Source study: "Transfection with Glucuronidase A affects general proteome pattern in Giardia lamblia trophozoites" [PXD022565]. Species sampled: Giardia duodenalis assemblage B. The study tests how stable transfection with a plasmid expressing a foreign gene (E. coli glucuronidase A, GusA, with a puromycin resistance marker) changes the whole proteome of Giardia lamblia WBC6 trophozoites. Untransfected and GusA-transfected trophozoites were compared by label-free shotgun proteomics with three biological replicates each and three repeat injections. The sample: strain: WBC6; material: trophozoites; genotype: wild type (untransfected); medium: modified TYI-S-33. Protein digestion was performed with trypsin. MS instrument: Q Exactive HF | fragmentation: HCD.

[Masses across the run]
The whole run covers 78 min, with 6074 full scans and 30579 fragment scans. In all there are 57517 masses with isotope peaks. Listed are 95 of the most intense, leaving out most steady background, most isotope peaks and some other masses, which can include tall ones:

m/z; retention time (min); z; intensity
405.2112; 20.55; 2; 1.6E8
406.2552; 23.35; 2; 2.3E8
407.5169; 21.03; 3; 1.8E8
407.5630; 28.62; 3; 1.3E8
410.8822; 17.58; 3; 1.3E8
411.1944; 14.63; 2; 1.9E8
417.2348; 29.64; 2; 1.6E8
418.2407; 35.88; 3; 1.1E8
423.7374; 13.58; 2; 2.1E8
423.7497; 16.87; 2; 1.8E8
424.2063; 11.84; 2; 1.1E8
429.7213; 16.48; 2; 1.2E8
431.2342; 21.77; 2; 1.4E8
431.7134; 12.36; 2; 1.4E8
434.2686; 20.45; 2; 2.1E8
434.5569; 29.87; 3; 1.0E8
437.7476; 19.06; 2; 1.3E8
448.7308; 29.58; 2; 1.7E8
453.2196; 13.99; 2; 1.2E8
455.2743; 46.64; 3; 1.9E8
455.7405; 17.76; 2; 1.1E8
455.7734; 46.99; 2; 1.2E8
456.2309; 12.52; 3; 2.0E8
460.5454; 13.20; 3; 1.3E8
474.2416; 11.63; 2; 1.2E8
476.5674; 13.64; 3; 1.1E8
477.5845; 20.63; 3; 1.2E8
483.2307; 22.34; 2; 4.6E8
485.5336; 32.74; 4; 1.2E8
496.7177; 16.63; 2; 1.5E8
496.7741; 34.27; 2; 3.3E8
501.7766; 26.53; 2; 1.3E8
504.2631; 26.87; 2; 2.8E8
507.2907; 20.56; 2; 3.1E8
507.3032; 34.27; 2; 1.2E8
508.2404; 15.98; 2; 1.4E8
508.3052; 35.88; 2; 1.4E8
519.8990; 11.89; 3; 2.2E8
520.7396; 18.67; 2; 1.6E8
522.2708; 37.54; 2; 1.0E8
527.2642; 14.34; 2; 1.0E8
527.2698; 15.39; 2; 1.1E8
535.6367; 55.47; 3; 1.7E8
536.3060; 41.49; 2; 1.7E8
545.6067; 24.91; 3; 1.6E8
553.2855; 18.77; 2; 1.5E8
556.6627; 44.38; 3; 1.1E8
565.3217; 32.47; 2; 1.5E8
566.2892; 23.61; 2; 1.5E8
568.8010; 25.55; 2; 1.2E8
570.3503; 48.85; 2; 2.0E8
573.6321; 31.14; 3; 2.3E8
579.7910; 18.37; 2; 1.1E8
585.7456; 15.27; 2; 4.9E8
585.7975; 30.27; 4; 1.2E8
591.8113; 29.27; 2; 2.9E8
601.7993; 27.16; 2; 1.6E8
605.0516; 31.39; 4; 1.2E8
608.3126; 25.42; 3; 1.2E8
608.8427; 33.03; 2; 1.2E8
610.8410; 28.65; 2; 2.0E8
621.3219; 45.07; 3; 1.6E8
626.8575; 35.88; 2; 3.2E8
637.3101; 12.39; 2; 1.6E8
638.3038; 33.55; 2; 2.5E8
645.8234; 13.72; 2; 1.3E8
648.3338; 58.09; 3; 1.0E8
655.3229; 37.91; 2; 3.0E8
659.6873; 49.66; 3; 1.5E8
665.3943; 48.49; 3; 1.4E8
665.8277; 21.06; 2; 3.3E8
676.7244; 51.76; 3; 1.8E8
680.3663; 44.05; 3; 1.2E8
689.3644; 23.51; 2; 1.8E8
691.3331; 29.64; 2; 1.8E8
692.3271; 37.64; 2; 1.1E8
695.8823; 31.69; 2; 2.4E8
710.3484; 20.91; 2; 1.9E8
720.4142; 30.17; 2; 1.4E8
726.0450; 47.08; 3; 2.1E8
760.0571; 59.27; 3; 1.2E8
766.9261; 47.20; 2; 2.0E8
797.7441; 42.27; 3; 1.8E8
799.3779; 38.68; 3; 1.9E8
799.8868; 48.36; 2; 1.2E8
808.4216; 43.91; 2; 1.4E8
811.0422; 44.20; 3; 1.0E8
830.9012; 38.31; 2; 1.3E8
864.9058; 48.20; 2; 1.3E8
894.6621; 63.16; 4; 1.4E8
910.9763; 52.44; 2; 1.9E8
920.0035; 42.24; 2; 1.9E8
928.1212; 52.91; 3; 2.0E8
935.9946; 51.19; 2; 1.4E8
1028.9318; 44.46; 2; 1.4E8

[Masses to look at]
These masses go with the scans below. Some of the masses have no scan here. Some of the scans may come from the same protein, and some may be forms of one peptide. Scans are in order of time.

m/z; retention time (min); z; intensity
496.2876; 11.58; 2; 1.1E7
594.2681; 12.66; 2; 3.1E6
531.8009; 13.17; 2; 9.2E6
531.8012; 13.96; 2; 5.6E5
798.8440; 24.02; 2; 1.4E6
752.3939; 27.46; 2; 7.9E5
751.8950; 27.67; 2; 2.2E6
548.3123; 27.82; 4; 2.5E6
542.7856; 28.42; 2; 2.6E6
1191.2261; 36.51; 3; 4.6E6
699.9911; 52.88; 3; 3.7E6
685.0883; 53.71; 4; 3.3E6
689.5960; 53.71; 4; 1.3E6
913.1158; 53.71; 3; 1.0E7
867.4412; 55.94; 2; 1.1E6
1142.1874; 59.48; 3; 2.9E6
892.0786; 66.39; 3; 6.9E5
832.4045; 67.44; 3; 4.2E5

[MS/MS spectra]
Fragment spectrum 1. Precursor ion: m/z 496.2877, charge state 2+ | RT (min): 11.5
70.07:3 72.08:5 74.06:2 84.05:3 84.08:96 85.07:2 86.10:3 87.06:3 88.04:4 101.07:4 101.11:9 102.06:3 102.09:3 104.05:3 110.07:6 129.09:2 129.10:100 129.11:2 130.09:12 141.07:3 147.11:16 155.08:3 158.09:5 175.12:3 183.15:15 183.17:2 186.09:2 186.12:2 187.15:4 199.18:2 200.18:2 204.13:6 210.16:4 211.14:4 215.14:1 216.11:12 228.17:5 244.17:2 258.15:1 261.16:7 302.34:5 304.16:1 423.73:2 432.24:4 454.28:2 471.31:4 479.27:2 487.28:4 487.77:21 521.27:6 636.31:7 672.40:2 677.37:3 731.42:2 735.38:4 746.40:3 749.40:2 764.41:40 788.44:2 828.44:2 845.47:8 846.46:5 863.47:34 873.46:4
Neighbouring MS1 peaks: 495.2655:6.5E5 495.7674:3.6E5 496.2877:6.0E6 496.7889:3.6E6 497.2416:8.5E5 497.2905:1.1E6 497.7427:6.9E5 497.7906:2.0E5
Proposed peptide: KVSRPYGGK - 99%
Annotation: 129.10: y1-H2O | 84.08: imm. K-NH3 | 764.41: y7 | 863.47: y8 | 487.77: prec-NH3(2+) | 147.11: y1 | 130.09: y1-NH3 | 101.11: a1 | 845.47: b8 | 261.16: y3 | 204.13: y2 | 521.27: y5 | 228.17: b2 | 72.08: imm. V | 210.16: b2-H2O | 487.28: prec-H2O(2+) | 471.31: b4 | 211.14: b2-NH3 | 432.24: y8(2+) | 70.07: imm. P | 746.40: y7-H2O | 677.37: y6 | 129.11: imm. R | 828.44: b8-NH3 | 788.44: b7 | 186.12: y2-H2O | 423.73: y8-NH3(2+) | 454.28: b4-NH3 | 200.18: a2 | 731.42: b6

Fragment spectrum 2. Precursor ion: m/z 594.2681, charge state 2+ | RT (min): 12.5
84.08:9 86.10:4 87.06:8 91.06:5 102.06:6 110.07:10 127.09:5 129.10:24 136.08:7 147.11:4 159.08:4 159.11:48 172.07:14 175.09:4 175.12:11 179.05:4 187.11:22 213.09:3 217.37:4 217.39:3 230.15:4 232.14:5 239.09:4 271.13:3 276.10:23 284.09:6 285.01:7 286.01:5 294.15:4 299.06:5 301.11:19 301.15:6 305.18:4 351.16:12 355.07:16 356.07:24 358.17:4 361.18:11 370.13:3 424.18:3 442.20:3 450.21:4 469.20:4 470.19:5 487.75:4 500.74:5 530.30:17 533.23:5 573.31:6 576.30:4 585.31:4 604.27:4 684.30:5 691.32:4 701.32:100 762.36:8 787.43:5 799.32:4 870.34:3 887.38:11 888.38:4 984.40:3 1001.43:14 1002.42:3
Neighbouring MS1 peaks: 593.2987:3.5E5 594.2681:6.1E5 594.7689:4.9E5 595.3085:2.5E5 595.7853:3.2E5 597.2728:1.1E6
Proposed peptide: SVNGEPAGDEGR - 99%
Annotation: 701.32: y7 | 159.11: a2 | 187.11: b2 | 301.11: internal NGE | 172.07: internal NG | 1001.43: y10 | 351.16: y7(2+) | 361.18: y3 | 887.38: y9 | 175.12: y1 | 87.06: imm. N | 301.15: b3 | 102.06: imm. E | 232.14: y2 | 533.23: y5 | 684.30: y7-NH3 | 470.19: b5-NH3 | 469.20: b5-H2O | 358.17: b4 | 604.27: y6 | 984.40: y10-NH3

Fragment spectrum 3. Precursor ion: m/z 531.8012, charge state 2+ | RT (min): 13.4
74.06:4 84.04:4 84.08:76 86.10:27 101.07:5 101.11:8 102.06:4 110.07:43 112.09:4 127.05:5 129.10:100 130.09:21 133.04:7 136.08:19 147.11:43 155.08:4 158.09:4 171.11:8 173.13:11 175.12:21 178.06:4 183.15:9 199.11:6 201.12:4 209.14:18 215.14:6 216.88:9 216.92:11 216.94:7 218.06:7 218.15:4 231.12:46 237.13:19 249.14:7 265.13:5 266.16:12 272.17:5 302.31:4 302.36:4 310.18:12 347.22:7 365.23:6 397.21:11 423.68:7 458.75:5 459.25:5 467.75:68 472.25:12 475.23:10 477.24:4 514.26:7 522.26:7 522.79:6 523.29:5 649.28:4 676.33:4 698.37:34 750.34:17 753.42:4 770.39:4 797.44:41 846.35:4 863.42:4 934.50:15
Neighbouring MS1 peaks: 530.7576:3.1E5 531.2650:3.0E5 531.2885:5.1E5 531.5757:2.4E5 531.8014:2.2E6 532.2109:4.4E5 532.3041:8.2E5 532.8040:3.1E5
Proposed peptide: KHVSTLSYK - 99%
Annotation: 129.10: y1-H2O | 84.08: imm. K-NH3 | 467.75: y8(2+) | 110.07: imm. H | 147.11: y1 | 797.44: y7 | 698.37: y6 | 86.10: imm. L/I | 130.09: y1-NH3 | 136.08: imm. Y | 237.13: internal HV | 209.14: internal HV-CO | 934.50: y8 | 310.18: y2 | 266.16: b2 | 397.21: y3 | 173.13: internal LS-CO | 101.11: a1 | 347.22: b3-H2O | 249.14: b2-NH3 | 365.23: b3 | 522.79: prec-H2O(2+) | 215.14: internal TL | 459.25: b8(2+) iso1 | 523.29: prec-NH3(2+) | 458.75: b8(2+) | 201.12: internal LS | 753.42: b7 | 74.06: imm. T

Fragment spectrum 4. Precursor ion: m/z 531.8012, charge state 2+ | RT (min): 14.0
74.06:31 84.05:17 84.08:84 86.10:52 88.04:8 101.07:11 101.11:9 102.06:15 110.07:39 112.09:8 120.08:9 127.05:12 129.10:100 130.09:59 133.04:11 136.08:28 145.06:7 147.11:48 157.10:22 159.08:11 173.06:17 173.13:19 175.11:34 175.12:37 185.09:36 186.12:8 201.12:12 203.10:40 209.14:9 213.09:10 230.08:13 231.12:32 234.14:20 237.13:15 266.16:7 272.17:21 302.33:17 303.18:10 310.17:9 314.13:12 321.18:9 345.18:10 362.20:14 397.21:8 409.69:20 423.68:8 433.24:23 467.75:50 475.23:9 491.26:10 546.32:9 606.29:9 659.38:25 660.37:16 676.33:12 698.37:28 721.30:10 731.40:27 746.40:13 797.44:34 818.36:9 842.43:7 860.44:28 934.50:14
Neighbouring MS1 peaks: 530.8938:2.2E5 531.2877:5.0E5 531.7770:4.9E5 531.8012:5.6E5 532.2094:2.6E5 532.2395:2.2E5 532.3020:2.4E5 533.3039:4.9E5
The same precursor as scan 3. Recurring here: that scan's b2, y1, y2, y3, y6, y7, y8 and y8(2+).
Proposed peptide: KHVSTLSYK - 99%
Annotation: 129.10: y1-H2O | 84.08: imm. K-NH3 | 130.09: y1-NH3 | 86.10: imm. L/I | 467.75: y8(2+) | 147.11: y1 | 110.07: imm. H | 797.44: y7 | 74.06: imm. T | 698.37: y6 | 136.08: imm. Y | 934.50: y8 | 101.11: a1 | 310.17: y2 | 397.21: y3 | 266.16: b2
Likely interfering peptide: TTEANLAQSK (2+), giving 203.10: b2 | 234.14: y2 | 362.20: y3 | 433.24: y4 | 546.32: y5 | 660.37: y6 | 731.40: y7 | 860.44: y8

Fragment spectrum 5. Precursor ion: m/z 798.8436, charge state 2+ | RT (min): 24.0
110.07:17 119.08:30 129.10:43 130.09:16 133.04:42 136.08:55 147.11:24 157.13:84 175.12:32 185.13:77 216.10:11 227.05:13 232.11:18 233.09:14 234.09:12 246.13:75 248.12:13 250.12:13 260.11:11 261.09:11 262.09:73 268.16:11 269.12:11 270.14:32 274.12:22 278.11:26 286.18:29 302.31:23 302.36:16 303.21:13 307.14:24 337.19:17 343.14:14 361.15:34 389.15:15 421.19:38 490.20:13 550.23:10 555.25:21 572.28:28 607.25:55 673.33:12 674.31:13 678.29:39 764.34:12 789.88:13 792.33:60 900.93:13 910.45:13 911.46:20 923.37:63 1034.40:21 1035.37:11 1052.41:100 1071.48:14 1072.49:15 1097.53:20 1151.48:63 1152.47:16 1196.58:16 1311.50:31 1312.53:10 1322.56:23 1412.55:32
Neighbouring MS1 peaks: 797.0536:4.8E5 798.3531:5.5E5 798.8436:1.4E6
Proposed peptide: AITC[Carbamidomethyl]VEMNAGENC[Carbamidomethyl]K - 99%
Protein: Maintenance of ploidy protein MOB1 (QR46_0070, A0A132P0T2)
Annotation: 1052.41: y9 | 157.13: a2 | 185.13: b2 | 262.09: internal TC[Carbamidomethyl] | 1151.48: y10 | 923.37: y8 | 792.33: y7 | 607.25: y5 | 129.10: y1-H2O | 133.04: imm. C(cam) | 678.29: y6 | 421.19: y3 | 361.15: internal TC[Carbamidomethyl]V | 1412.55: y12 | 1311.50: y11 | 286.18: b3 | 307.14: y2 | 147.11: y1 | 1034.40: y9-H2O | 232.11: internal C[Carbamidomethyl]V-CO | 130.09: y1-NH3 | 389.15: internal C[Carbamidomethyl]VE | 343.14: internal TC[Carbamidomethyl]V-H2O | 490.20: internal TC[Carbamidomethyl]VE | 674.31: b6 | 234.09: internal TC[Carbamidomethyl]-CO | 1035.37: y9-NH3 | 260.11: internal C[Carbamidomethyl]V | 268.16: b3-H2O | 550.23: y4

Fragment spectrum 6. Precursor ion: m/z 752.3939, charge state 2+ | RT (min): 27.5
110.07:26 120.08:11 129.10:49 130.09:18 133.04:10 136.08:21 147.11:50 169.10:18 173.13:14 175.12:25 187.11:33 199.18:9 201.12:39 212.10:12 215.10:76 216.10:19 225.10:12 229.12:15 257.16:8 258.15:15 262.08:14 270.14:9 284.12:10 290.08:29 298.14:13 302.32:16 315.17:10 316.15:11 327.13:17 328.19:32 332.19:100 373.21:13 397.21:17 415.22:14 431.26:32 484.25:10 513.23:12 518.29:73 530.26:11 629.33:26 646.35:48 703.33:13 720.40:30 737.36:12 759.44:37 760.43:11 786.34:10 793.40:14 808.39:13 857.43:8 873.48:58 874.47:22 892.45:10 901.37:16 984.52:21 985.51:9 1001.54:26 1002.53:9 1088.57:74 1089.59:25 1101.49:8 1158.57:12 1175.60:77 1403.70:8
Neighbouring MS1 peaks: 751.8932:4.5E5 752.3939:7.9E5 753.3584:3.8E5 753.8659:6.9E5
Proposed peptide: VDLSSQNLQSVGQK isolated at M+1 - 99%
Protein: Uncharacterized protein (QR46_3589, A0A132NQP2)
Annotation: 332.19: y3 | 1175.60: y11 | 215.10: b2 | 1088.57: y10 | 518.29: y5 | 873.48: y8 | 147.11: y1 | 129.10: y1-H2O | 646.35: y6 | 201.12: internal LS | 759.44: y7 | 187.11: a2 | 431.26: y4 | 328.19: b3 | 1001.54: y9 | 629.33: y6-NH3 | 984.52: y9-NH3 | 216.10: internal SQ | 130.09: y1-NH3 | 397.21: b4-H2O | 229.12: internal DL | 258.15: y2-NH3 | 173.13: internal LS-CO | 415.22: b4 | 298.14: internal DLS-H2O | 1158.57: y11-NH3 | 316.15: internal DLS | 484.25: internal QNLQ | 315.17: y3-NH3 | 985.51: b9 | 857.43: b8 | 257.16: y2-H2O | 1403.70: y13

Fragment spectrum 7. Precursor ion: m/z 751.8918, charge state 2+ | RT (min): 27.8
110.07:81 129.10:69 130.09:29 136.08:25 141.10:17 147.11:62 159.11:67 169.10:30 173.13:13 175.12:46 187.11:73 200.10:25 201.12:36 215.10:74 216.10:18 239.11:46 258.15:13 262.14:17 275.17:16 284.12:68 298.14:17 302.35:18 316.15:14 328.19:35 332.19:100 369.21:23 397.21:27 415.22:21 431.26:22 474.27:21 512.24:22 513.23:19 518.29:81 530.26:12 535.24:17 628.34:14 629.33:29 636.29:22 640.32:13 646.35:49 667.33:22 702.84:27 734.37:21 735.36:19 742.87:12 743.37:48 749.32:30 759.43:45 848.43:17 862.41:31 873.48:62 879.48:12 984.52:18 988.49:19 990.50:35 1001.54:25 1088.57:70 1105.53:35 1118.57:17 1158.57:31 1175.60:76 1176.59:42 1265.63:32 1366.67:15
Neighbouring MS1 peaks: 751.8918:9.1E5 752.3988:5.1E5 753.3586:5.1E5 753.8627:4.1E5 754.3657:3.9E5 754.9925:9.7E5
Proposed peptide: VDLSSQNLQSVGQK - 99%
Protein: Uncharacterized protein (QR46_3589, A0A132NQP2)
Annotation: 332.19: y3 | 518.29: y5 | 1175.60: y11 | 215.10: b2 | 187.11: a2 | 1088.57: y10 | 129.10: y1-H2O | 873.48: y8 | 147.11: y1 | 646.35: y6 | 743.37: prec-NH3(2+) | 759.43: y7 | 201.12: internal LS | 328.19: b3 | 1158.57: y11-NH3 | 130.09: y1-NH3 | 629.33: y6-NH3 | 397.21: b4-H2O | 1001.54: y9 | 431.26: y4 | 415.22: b4 | 984.52: y9-NH3 | 216.10: internal SQ | 298.14: internal DLS-H2O | 275.17: y2 | 628.34: y6-H2O | 316.15: internal DLS | 173.13: internal LS-CO | 258.15: y2-NH3

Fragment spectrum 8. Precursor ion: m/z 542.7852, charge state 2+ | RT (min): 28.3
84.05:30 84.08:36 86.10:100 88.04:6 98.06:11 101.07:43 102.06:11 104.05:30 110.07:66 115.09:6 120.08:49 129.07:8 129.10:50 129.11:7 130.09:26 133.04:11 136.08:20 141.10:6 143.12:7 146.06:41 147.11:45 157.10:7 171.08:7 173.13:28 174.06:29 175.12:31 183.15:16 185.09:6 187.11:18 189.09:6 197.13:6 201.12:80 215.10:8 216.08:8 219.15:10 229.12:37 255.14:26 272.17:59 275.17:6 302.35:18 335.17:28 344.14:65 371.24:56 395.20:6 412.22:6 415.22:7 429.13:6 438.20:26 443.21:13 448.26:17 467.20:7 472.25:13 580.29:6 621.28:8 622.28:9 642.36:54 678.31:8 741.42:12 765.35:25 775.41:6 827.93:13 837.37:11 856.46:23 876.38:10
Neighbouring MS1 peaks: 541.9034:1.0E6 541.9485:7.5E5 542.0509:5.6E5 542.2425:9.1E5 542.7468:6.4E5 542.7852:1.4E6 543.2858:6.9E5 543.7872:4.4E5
Proposed peptide: DLDVVAAEPR - 99%
Annotation: 86.10: imm. L/I | 201.12: a2 | 344.14: b3 | 272.17: y2 | 642.36: y6 | 229.12: b2 | 175.12: y1 | 84.05: imm. E-H2O | 255.14: y2-NH3 | 856.46: y8 | 472.25: y4 | 443.21: b4 | 741.42: y7 | 102.06: imm. E | 415.22: a4 | 129.11: imm. R | 88.04: a1

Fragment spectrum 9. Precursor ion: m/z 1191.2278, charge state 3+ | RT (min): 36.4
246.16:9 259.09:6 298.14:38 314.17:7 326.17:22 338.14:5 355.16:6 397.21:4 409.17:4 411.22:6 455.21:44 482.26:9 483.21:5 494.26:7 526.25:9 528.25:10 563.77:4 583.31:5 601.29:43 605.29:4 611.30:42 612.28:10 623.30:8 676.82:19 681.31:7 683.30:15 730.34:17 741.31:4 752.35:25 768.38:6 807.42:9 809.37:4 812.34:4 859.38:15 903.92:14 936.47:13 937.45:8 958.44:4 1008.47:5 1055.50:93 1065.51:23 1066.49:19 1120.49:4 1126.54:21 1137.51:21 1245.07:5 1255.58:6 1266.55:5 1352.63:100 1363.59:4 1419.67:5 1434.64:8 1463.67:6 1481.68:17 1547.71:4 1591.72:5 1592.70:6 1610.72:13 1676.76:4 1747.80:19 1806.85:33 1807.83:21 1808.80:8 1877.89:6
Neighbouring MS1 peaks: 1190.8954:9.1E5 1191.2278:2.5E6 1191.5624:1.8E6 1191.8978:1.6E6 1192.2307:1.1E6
Proposed peptide: unassigned

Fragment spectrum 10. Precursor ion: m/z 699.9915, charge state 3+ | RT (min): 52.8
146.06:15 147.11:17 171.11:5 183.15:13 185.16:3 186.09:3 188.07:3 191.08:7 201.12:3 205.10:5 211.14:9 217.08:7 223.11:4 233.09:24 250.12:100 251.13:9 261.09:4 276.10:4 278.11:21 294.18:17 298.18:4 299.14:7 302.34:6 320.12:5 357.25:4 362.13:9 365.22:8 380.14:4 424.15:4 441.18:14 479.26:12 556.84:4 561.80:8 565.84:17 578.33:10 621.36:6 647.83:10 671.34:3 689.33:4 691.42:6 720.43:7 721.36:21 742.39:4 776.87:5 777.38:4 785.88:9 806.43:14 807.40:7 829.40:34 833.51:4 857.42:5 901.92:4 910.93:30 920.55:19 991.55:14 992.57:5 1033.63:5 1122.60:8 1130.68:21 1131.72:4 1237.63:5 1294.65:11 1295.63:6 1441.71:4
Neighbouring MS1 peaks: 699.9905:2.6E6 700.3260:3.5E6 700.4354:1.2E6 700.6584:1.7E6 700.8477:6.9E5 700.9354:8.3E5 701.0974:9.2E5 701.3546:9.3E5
Proposed peptide: NYYSEFGDMGKDIVNAFK - 99%
Annotation: 250.12: a2 | 829.40: y15(2+) | 910.93: y16(2+) | 721.36: y13(2+) | 278.11: b2 | 294.18: y2 | 147.11: y1 | 991.55: y9 | 441.18: b3 | 806.43: y7 | 479.26: y4 | 1294.65: y12 | 647.83: y12(2+) | 578.33: y5 | 785.88: y14(2+) | 362.13: internal YSE-H2O | 365.22: y3 | 1122.60: y10 | 561.80: y10(2+) | 217.08: internal SE | 691.42: y6 | 205.10: internal FG | 320.12: internal FGD | 776.87: y14-H2O(2+) | 1237.63: y11 | 380.14: internal YSE | 1441.71: y13 | 424.15: b3-NH3 | 901.92: y16-H2O(2+) | 261.09: b2-NH3 | 186.09: internal NA

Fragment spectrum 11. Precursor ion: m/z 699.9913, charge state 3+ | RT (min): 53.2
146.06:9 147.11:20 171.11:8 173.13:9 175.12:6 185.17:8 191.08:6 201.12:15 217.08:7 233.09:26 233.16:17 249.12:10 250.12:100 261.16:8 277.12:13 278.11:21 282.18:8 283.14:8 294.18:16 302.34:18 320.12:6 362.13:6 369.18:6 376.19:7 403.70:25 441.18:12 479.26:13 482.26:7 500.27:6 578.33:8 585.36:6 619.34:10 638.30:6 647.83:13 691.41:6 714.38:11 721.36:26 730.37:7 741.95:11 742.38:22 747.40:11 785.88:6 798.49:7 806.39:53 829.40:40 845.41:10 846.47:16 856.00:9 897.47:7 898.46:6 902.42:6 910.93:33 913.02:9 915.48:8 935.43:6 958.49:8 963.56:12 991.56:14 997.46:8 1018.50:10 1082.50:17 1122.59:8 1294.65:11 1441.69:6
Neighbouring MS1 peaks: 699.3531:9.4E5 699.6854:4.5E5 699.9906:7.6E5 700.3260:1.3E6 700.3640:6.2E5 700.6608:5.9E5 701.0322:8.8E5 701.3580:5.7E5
Same precursor as scan 10 and at about the same time. Recurring here: that scan's y10, y12, y12(2+), y13, y13(2+), y14(2+), y15(2+) and y16(2+).
Proposed peptide: NYYSEFGDMGKDIVNAFK - 99%
Annotation: 250.12: a2 | 829.40: y15(2+) | 910.93: y16(2+) | 721.36: y13(2+) | 278.11: b2 | 147.11: y1 | 294.18: y2 | 991.56: y9 | 647.83: y12(2+) | 479.26: y4 | 277.12: internal EF | 441.18: b3 | 1294.65: y12 | 249.12: internal EF-CO | 1122.59: y10 | 578.33: y5 | 217.08: internal SE | 691.41: y6 | 1441.69: y13 | 320.12: internal FGD | 902.42: y16-NH3(2+) | 785.88: y14(2+)

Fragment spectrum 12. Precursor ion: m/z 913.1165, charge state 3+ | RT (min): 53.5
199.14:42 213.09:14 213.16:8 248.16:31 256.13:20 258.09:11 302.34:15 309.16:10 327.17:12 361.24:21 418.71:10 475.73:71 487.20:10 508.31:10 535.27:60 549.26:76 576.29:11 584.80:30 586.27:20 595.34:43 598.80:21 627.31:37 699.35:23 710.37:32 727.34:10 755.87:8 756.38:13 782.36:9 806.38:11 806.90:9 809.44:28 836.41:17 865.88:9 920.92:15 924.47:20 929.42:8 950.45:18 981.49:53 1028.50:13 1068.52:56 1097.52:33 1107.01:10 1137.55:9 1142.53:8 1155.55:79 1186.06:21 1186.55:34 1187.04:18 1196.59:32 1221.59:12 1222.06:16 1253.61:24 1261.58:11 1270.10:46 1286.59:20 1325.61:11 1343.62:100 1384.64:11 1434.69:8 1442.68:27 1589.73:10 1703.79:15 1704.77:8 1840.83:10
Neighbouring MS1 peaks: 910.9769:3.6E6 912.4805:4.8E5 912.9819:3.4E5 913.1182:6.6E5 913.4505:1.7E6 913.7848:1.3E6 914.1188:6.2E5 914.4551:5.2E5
Proposed peptide: VVPASAC[Carbamidomethyl]VIHNFVGMSSGDVDSFLTK - 99%
Annotation: 1343.62: y13 | 1155.55: y11 | 1068.52: y10 | 981.49: y9 | 1270.10: y24(2+) | 595.34: y5 | 199.14: b2 | 1186.55: y22(2+) iso1 | 710.37: y6 | 248.16: y2 | 809.44: y7 | 1442.68: y14 | 1186.06: y22(2+) | 361.24: y3 | 586.27: internal PASAC[Carbamidomethyl]V | 256.13: internal PAS | 924.47: y8 | 1286.59: y12 | 1703.79: y16 | 920.92: y17(2+) | 327.17: internal PASA | 1221.59: y23(2+) | 1261.58: y24-NH3(2+) | 1325.61: y13-H2O | 508.31: y4 | 1107.01: y20(2+) | 1840.83: y17 | 487.20: internal PASAC[Carbamidomethyl] | 1589.73: y15 | 1137.55: y11-H2O | 1142.53: y21(2+) | 213.16: internal VI | 1434.69: b14-NH3

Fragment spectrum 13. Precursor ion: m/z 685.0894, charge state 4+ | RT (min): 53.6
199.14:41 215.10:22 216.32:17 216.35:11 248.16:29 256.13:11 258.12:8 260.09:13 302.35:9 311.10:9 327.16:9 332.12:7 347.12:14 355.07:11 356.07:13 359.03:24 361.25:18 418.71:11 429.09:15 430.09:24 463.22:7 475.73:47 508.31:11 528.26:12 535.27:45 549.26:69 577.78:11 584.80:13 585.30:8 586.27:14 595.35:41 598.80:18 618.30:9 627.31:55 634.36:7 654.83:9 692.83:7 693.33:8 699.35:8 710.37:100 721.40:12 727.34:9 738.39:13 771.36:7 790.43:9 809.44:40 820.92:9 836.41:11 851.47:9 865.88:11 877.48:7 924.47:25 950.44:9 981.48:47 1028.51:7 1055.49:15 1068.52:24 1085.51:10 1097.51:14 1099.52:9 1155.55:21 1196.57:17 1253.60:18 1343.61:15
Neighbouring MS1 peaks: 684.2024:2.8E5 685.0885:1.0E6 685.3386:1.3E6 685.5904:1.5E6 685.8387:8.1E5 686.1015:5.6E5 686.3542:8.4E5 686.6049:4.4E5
Same neutral mass as scan 12, in a different charge state and at about the same time. Recurring here: that scan's y5, y6, y7, y8, y9, y10, y11 and y13.
Proposed peptide: VVPASAC[Carbamidomethyl]VIHNFVGMSSGDVDSFLTK - 90%
Annotation: 710.37: y6 | 981.48: y9 | 199.14: b2 | 595.35: y5 | 809.44: y7 | 248.16: y2 | 924.47: y8 | 1068.52: y10 | 1155.55: y11 | 361.25: y3 | 1343.61: y13 | 347.12: internal SSGD | 586.27: internal PASAC[Carbamidomethyl]V | 260.09: internal SGD | 256.13: internal PAS | 508.31: y4 | 327.16: internal PASA | 463.22: internal DSFL

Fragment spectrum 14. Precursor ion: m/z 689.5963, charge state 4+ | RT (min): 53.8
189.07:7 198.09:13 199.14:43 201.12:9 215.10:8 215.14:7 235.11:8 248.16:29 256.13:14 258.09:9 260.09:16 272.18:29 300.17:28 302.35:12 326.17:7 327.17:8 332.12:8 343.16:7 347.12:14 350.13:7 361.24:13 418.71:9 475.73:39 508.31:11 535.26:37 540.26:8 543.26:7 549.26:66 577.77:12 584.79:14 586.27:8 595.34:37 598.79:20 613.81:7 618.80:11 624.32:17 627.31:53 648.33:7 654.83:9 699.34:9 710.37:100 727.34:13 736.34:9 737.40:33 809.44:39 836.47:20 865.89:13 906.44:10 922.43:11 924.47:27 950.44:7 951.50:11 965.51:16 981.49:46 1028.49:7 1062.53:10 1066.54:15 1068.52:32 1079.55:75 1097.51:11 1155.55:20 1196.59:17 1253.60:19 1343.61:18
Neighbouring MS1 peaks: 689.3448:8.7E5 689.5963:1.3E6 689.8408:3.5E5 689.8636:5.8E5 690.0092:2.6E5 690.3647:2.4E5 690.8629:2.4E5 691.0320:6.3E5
Proposed peptide: VVPASAC[Carbamidomethyl]VIHNFVGM[Oxidation]SSGDVDSFLTK isolated at M+2 - 90%
Annotation: 710.37: y6 | 981.49: y9 | 199.14: b2 | 809.44: y7 | 595.34: y5 | 1068.52: y10 | 248.16: y2 | 924.47: y8 | 1155.55: y11 | 260.09: internal SGD | 256.13: internal PAS | 347.12: internal SSGD | 361.24: y3 | 508.31: y4 | 332.12: internal DSF-H2O | 327.17: internal PASA | 648.33: b12(2+) | 350.13: internal DSF

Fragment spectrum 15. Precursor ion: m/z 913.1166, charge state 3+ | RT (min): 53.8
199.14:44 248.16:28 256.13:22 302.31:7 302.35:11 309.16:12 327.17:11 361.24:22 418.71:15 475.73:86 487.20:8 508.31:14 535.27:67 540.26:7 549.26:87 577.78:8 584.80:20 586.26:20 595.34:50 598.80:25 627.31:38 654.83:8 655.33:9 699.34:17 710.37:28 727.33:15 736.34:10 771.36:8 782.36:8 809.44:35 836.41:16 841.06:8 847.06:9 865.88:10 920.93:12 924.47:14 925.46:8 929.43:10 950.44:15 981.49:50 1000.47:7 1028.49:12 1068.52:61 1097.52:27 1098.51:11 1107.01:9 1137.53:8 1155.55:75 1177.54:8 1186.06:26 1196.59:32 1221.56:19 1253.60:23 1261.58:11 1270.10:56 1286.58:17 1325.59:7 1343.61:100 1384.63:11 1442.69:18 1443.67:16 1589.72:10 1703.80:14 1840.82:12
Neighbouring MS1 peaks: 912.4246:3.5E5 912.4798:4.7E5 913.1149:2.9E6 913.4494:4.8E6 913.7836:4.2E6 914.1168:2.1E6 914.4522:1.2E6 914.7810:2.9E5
Same precursor as scan 12 and at about the same time. Recurring here: scan 12's y13, y14, y16, y17, y17(2+), y20(2+), y22(2+) and y24(2+).
Proposed peptide: VVPASAC[Carbamidomethyl]VIHNFVGMSSGDVDSFLTK - 99%
Annotation: 1343.61: y13 | 1155.55: y11 | 1068.52: y10 | 1270.10: y24(2+) | 595.34: y5 | 981.49: y9 | 199.14: b2 | 809.44: y7 | 248.16: y2 | 710.37: y6 | 1186.06: y22(2+) | 361.24: y3 | 256.13: internal PAS | 586.26: internal PASAC[Carbamidomethyl]V | 1221.56: y23(2+) | 1442.69: y14 | 1286.58: y12 | 1703.80: y16 | 924.47: y8 | 508.31: y4 | 920.93: y17(2+) | 1840.82: y17 | 1098.51: y20-NH3(2+) | 1261.58: y24-NH3(2+) | 327.17: internal PASA | 847.06: y24(3+) | 1107.01: y20(2+) | 487.20: internal PASAC[Carbamidomethyl] | 1177.54: y22-NH3(2+) | 1137.53: y11-H2O | 1325.59: y13-H2O

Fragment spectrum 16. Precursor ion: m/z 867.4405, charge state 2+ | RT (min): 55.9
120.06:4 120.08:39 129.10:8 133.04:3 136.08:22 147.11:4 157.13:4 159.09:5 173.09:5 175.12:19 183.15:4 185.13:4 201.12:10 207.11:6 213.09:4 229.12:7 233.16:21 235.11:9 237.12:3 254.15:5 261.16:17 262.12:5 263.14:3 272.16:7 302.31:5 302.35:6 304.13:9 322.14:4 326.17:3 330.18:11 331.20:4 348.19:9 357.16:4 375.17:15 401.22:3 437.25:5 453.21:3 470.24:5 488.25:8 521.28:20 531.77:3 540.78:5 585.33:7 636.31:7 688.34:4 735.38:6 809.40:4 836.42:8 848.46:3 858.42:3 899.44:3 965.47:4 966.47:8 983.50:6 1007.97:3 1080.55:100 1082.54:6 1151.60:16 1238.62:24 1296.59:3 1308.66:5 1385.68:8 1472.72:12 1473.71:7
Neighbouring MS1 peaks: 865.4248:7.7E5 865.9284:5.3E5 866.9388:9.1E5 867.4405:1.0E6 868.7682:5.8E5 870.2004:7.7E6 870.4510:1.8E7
Proposed peptide: LFSFSAPFTVDQAFR isolated at M+1 - 99%
Protein: Molecular chaperone/ DnaJ family protein (QR46_2782, A0A132NSZ4)
Annotation: 1080.55: y9 | 120.08: imm. F | 1238.62: y11 | 233.16: a2 | 521.28: y4 | 175.12: y1 | 261.16: b2 | 1151.60: y10 | 1472.72: y13 | 330.18: b3-H2O | 201.12: internal TV | 304.13: internal SFS-H2O | 235.11: internal FS | 348.19: b3 | 966.47: y8-NH3 | 836.42: y7 | 1385.68: y12 | 636.31: y5 | 735.38: y6 | 207.11: internal FS-CO | 983.50: y8 | 540.78: y9(2+) | 965.47: y8-H2O | 322.14: internal SFS | 531.77: y9-H2O(2+) | 858.42: prec-NH3(2+)

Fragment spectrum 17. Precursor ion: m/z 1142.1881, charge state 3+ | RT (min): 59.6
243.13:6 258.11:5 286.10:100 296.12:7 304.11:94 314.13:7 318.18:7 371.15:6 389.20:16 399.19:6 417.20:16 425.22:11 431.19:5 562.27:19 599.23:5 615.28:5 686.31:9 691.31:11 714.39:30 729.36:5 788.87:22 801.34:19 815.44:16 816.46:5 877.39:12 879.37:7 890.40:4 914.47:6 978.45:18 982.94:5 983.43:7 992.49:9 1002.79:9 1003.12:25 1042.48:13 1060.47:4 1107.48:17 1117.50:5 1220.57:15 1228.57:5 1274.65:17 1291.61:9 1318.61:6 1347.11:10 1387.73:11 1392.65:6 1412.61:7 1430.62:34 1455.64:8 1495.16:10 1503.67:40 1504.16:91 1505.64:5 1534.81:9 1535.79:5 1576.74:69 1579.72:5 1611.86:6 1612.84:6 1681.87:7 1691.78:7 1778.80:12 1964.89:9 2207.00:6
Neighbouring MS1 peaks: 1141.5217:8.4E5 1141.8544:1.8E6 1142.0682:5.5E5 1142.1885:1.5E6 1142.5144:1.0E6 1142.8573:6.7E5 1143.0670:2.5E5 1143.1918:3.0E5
Proposed peptide: SSEIPSEGPFADLQWSDPSTALETWEHSYR isolated at M+2 - 99%
Annotation: 286.10: b3-H2O | 304.11: b3 | 1504.16: y26(2+) iso1 | 1576.74: y13 | 1503.67: y26(2+) | 788.87: y13(2+) | 562.27: y4 | 978.45: y7 | 1107.48: y8 | 417.20: b4 | 389.20: a4 | 1220.57: y9 | 1778.80: y15 | 877.39: y6 | 425.22: y3 | 691.31: y5 | 1495.16: y26-NH3(2+) | 1347.11: y23(2+) | 1291.61: y10 | 1964.89: y16 | 314.13: internal PSE | 1691.78: y14 | 296.12: internal PSE-H2O | 399.19: b4-H2O | 1318.61: y22(2+) | 1392.65: y11 | 243.13: internal EI | 431.19: internal EGPF | 615.28: internal PSEGPF | 982.94: y16(2+)

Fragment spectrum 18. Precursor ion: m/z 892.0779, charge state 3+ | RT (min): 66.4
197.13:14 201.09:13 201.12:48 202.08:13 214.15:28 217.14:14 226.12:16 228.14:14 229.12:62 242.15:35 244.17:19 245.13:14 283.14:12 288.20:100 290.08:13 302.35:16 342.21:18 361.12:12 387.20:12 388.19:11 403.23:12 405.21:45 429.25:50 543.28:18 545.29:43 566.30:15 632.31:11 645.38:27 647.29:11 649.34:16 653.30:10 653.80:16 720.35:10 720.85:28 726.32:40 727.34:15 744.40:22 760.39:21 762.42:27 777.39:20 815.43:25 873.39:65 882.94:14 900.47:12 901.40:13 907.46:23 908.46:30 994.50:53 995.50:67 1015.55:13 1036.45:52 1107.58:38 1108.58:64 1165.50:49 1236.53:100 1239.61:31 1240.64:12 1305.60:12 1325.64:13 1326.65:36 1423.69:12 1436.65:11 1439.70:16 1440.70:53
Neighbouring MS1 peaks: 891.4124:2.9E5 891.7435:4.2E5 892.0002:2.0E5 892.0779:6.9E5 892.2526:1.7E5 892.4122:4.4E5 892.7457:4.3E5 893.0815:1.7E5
Proposed peptide: QLYPFIC[Carbamidomethyl]EANSIAEYFC[Carbamidomethyl]YDIR isolated at M+2 - 98%
Annotation: 288.20: y2 | 1236.53: y9 | 873.39: y6 | 1036.45: y7 | 1165.50: y8 | 405.21: b3 | 726.32: y5 | 242.15: b2 | 214.15: a2 | 762.42: b6 | 649.34: b5 | 566.30: y4 | 1305.60: b11-H2O | 387.20: b3-H2O | 361.12: internal C[Carbamidomethyl]EA | 403.23: y3 | 632.31: b5-NH3 | 1436.65: y11 | 388.19: b3-NH3

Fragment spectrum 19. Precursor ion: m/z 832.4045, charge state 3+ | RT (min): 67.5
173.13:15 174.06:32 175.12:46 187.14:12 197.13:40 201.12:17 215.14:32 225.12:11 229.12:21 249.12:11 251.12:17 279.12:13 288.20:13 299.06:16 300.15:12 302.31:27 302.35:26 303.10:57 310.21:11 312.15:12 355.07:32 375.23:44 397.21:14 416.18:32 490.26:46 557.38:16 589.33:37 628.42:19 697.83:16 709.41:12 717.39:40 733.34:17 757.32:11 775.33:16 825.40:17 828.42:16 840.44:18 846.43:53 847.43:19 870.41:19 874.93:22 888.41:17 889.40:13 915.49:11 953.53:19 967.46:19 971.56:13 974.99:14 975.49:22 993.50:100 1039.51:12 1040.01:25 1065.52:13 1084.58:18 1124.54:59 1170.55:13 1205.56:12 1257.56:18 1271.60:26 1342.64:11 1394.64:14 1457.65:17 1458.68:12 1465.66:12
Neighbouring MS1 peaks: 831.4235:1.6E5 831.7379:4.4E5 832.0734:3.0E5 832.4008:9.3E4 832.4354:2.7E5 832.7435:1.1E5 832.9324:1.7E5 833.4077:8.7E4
Proposed peptide: [Acetyl]-MEVESLVSLAHSC[Carbamidomethyl]ATEALQSYK - 45%
Protein: Uncharacterized protein (QR46_1834, A0A132NVP3), if the peptide is right
Annotation: 993.50: y9-NH3 | 303.10: b2 | 174.06: b1 | 733.34: y13(2+) | 697.83: y12(2+) | 397.21: y3 | 1394.64: y12 | 1170.55: y10 | 1465.66: y13

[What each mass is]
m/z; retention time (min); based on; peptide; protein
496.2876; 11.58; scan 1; KVSRPYGGK; -
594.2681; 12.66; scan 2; SVNGEPAGDEGR; -
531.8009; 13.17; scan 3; KHVSTLSYK; -
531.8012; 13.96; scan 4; KHVSTLSYK; -
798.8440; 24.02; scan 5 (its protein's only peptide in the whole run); AITC[Carbamidomethyl]VEMNAGENC[Carbamidomethyl]K; Maintenance of ploidy protein MOB1 (A0A132P0T2) (rests on one peptide)
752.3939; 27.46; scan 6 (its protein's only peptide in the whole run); VDLSSQNLQSVGQK isolated at M+1; Uncharacterized protein (A0A132NQP2) (rests on one peptide)
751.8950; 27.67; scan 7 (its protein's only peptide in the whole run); VDLSSQNLQSVGQK; Uncharacterized protein (A0A132NQP2) (rests on one peptide)
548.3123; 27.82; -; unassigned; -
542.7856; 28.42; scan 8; DLDVVAAEPR; -
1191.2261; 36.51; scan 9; unassigned; -
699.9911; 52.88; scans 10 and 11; NYYSEFGDMGKDIVNAFK; -
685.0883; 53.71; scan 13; VVPASAC[Carbamidomethyl]VIHNFVGMSSGDVDSFLTK; -
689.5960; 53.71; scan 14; VVPASAC[Carbamidomethyl]VIHNFVGM[Oxidation]SSGDVDSFLTK isolated at M+2; -
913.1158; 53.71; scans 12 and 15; VVPASAC[Carbamidomethyl]VIHNFVGMSSGDVDSFLTK; -
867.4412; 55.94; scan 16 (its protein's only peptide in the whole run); LFSFSAPFTVDQAFR isolated at M+1; Molecular chaperone/ DnaJ family protein (A0A132NSZ4) (rests on one peptide)
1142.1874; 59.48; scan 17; SSEIPSEGPFADLQWSDPSTALETWEHSYR isolated at M+2; -
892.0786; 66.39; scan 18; QLYPFIC[Carbamidomethyl]EANSIAEYFC[Carbamidomethyl]YDIR isolated at M+2; -
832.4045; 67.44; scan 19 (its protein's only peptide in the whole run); [Acetyl]-MEVESLVSLAHSC[Carbamidomethyl]ATEALQSYK (only a guess); Uncharacterized protein (A0A132NVP3), if the peptide is right (rests on one peptide)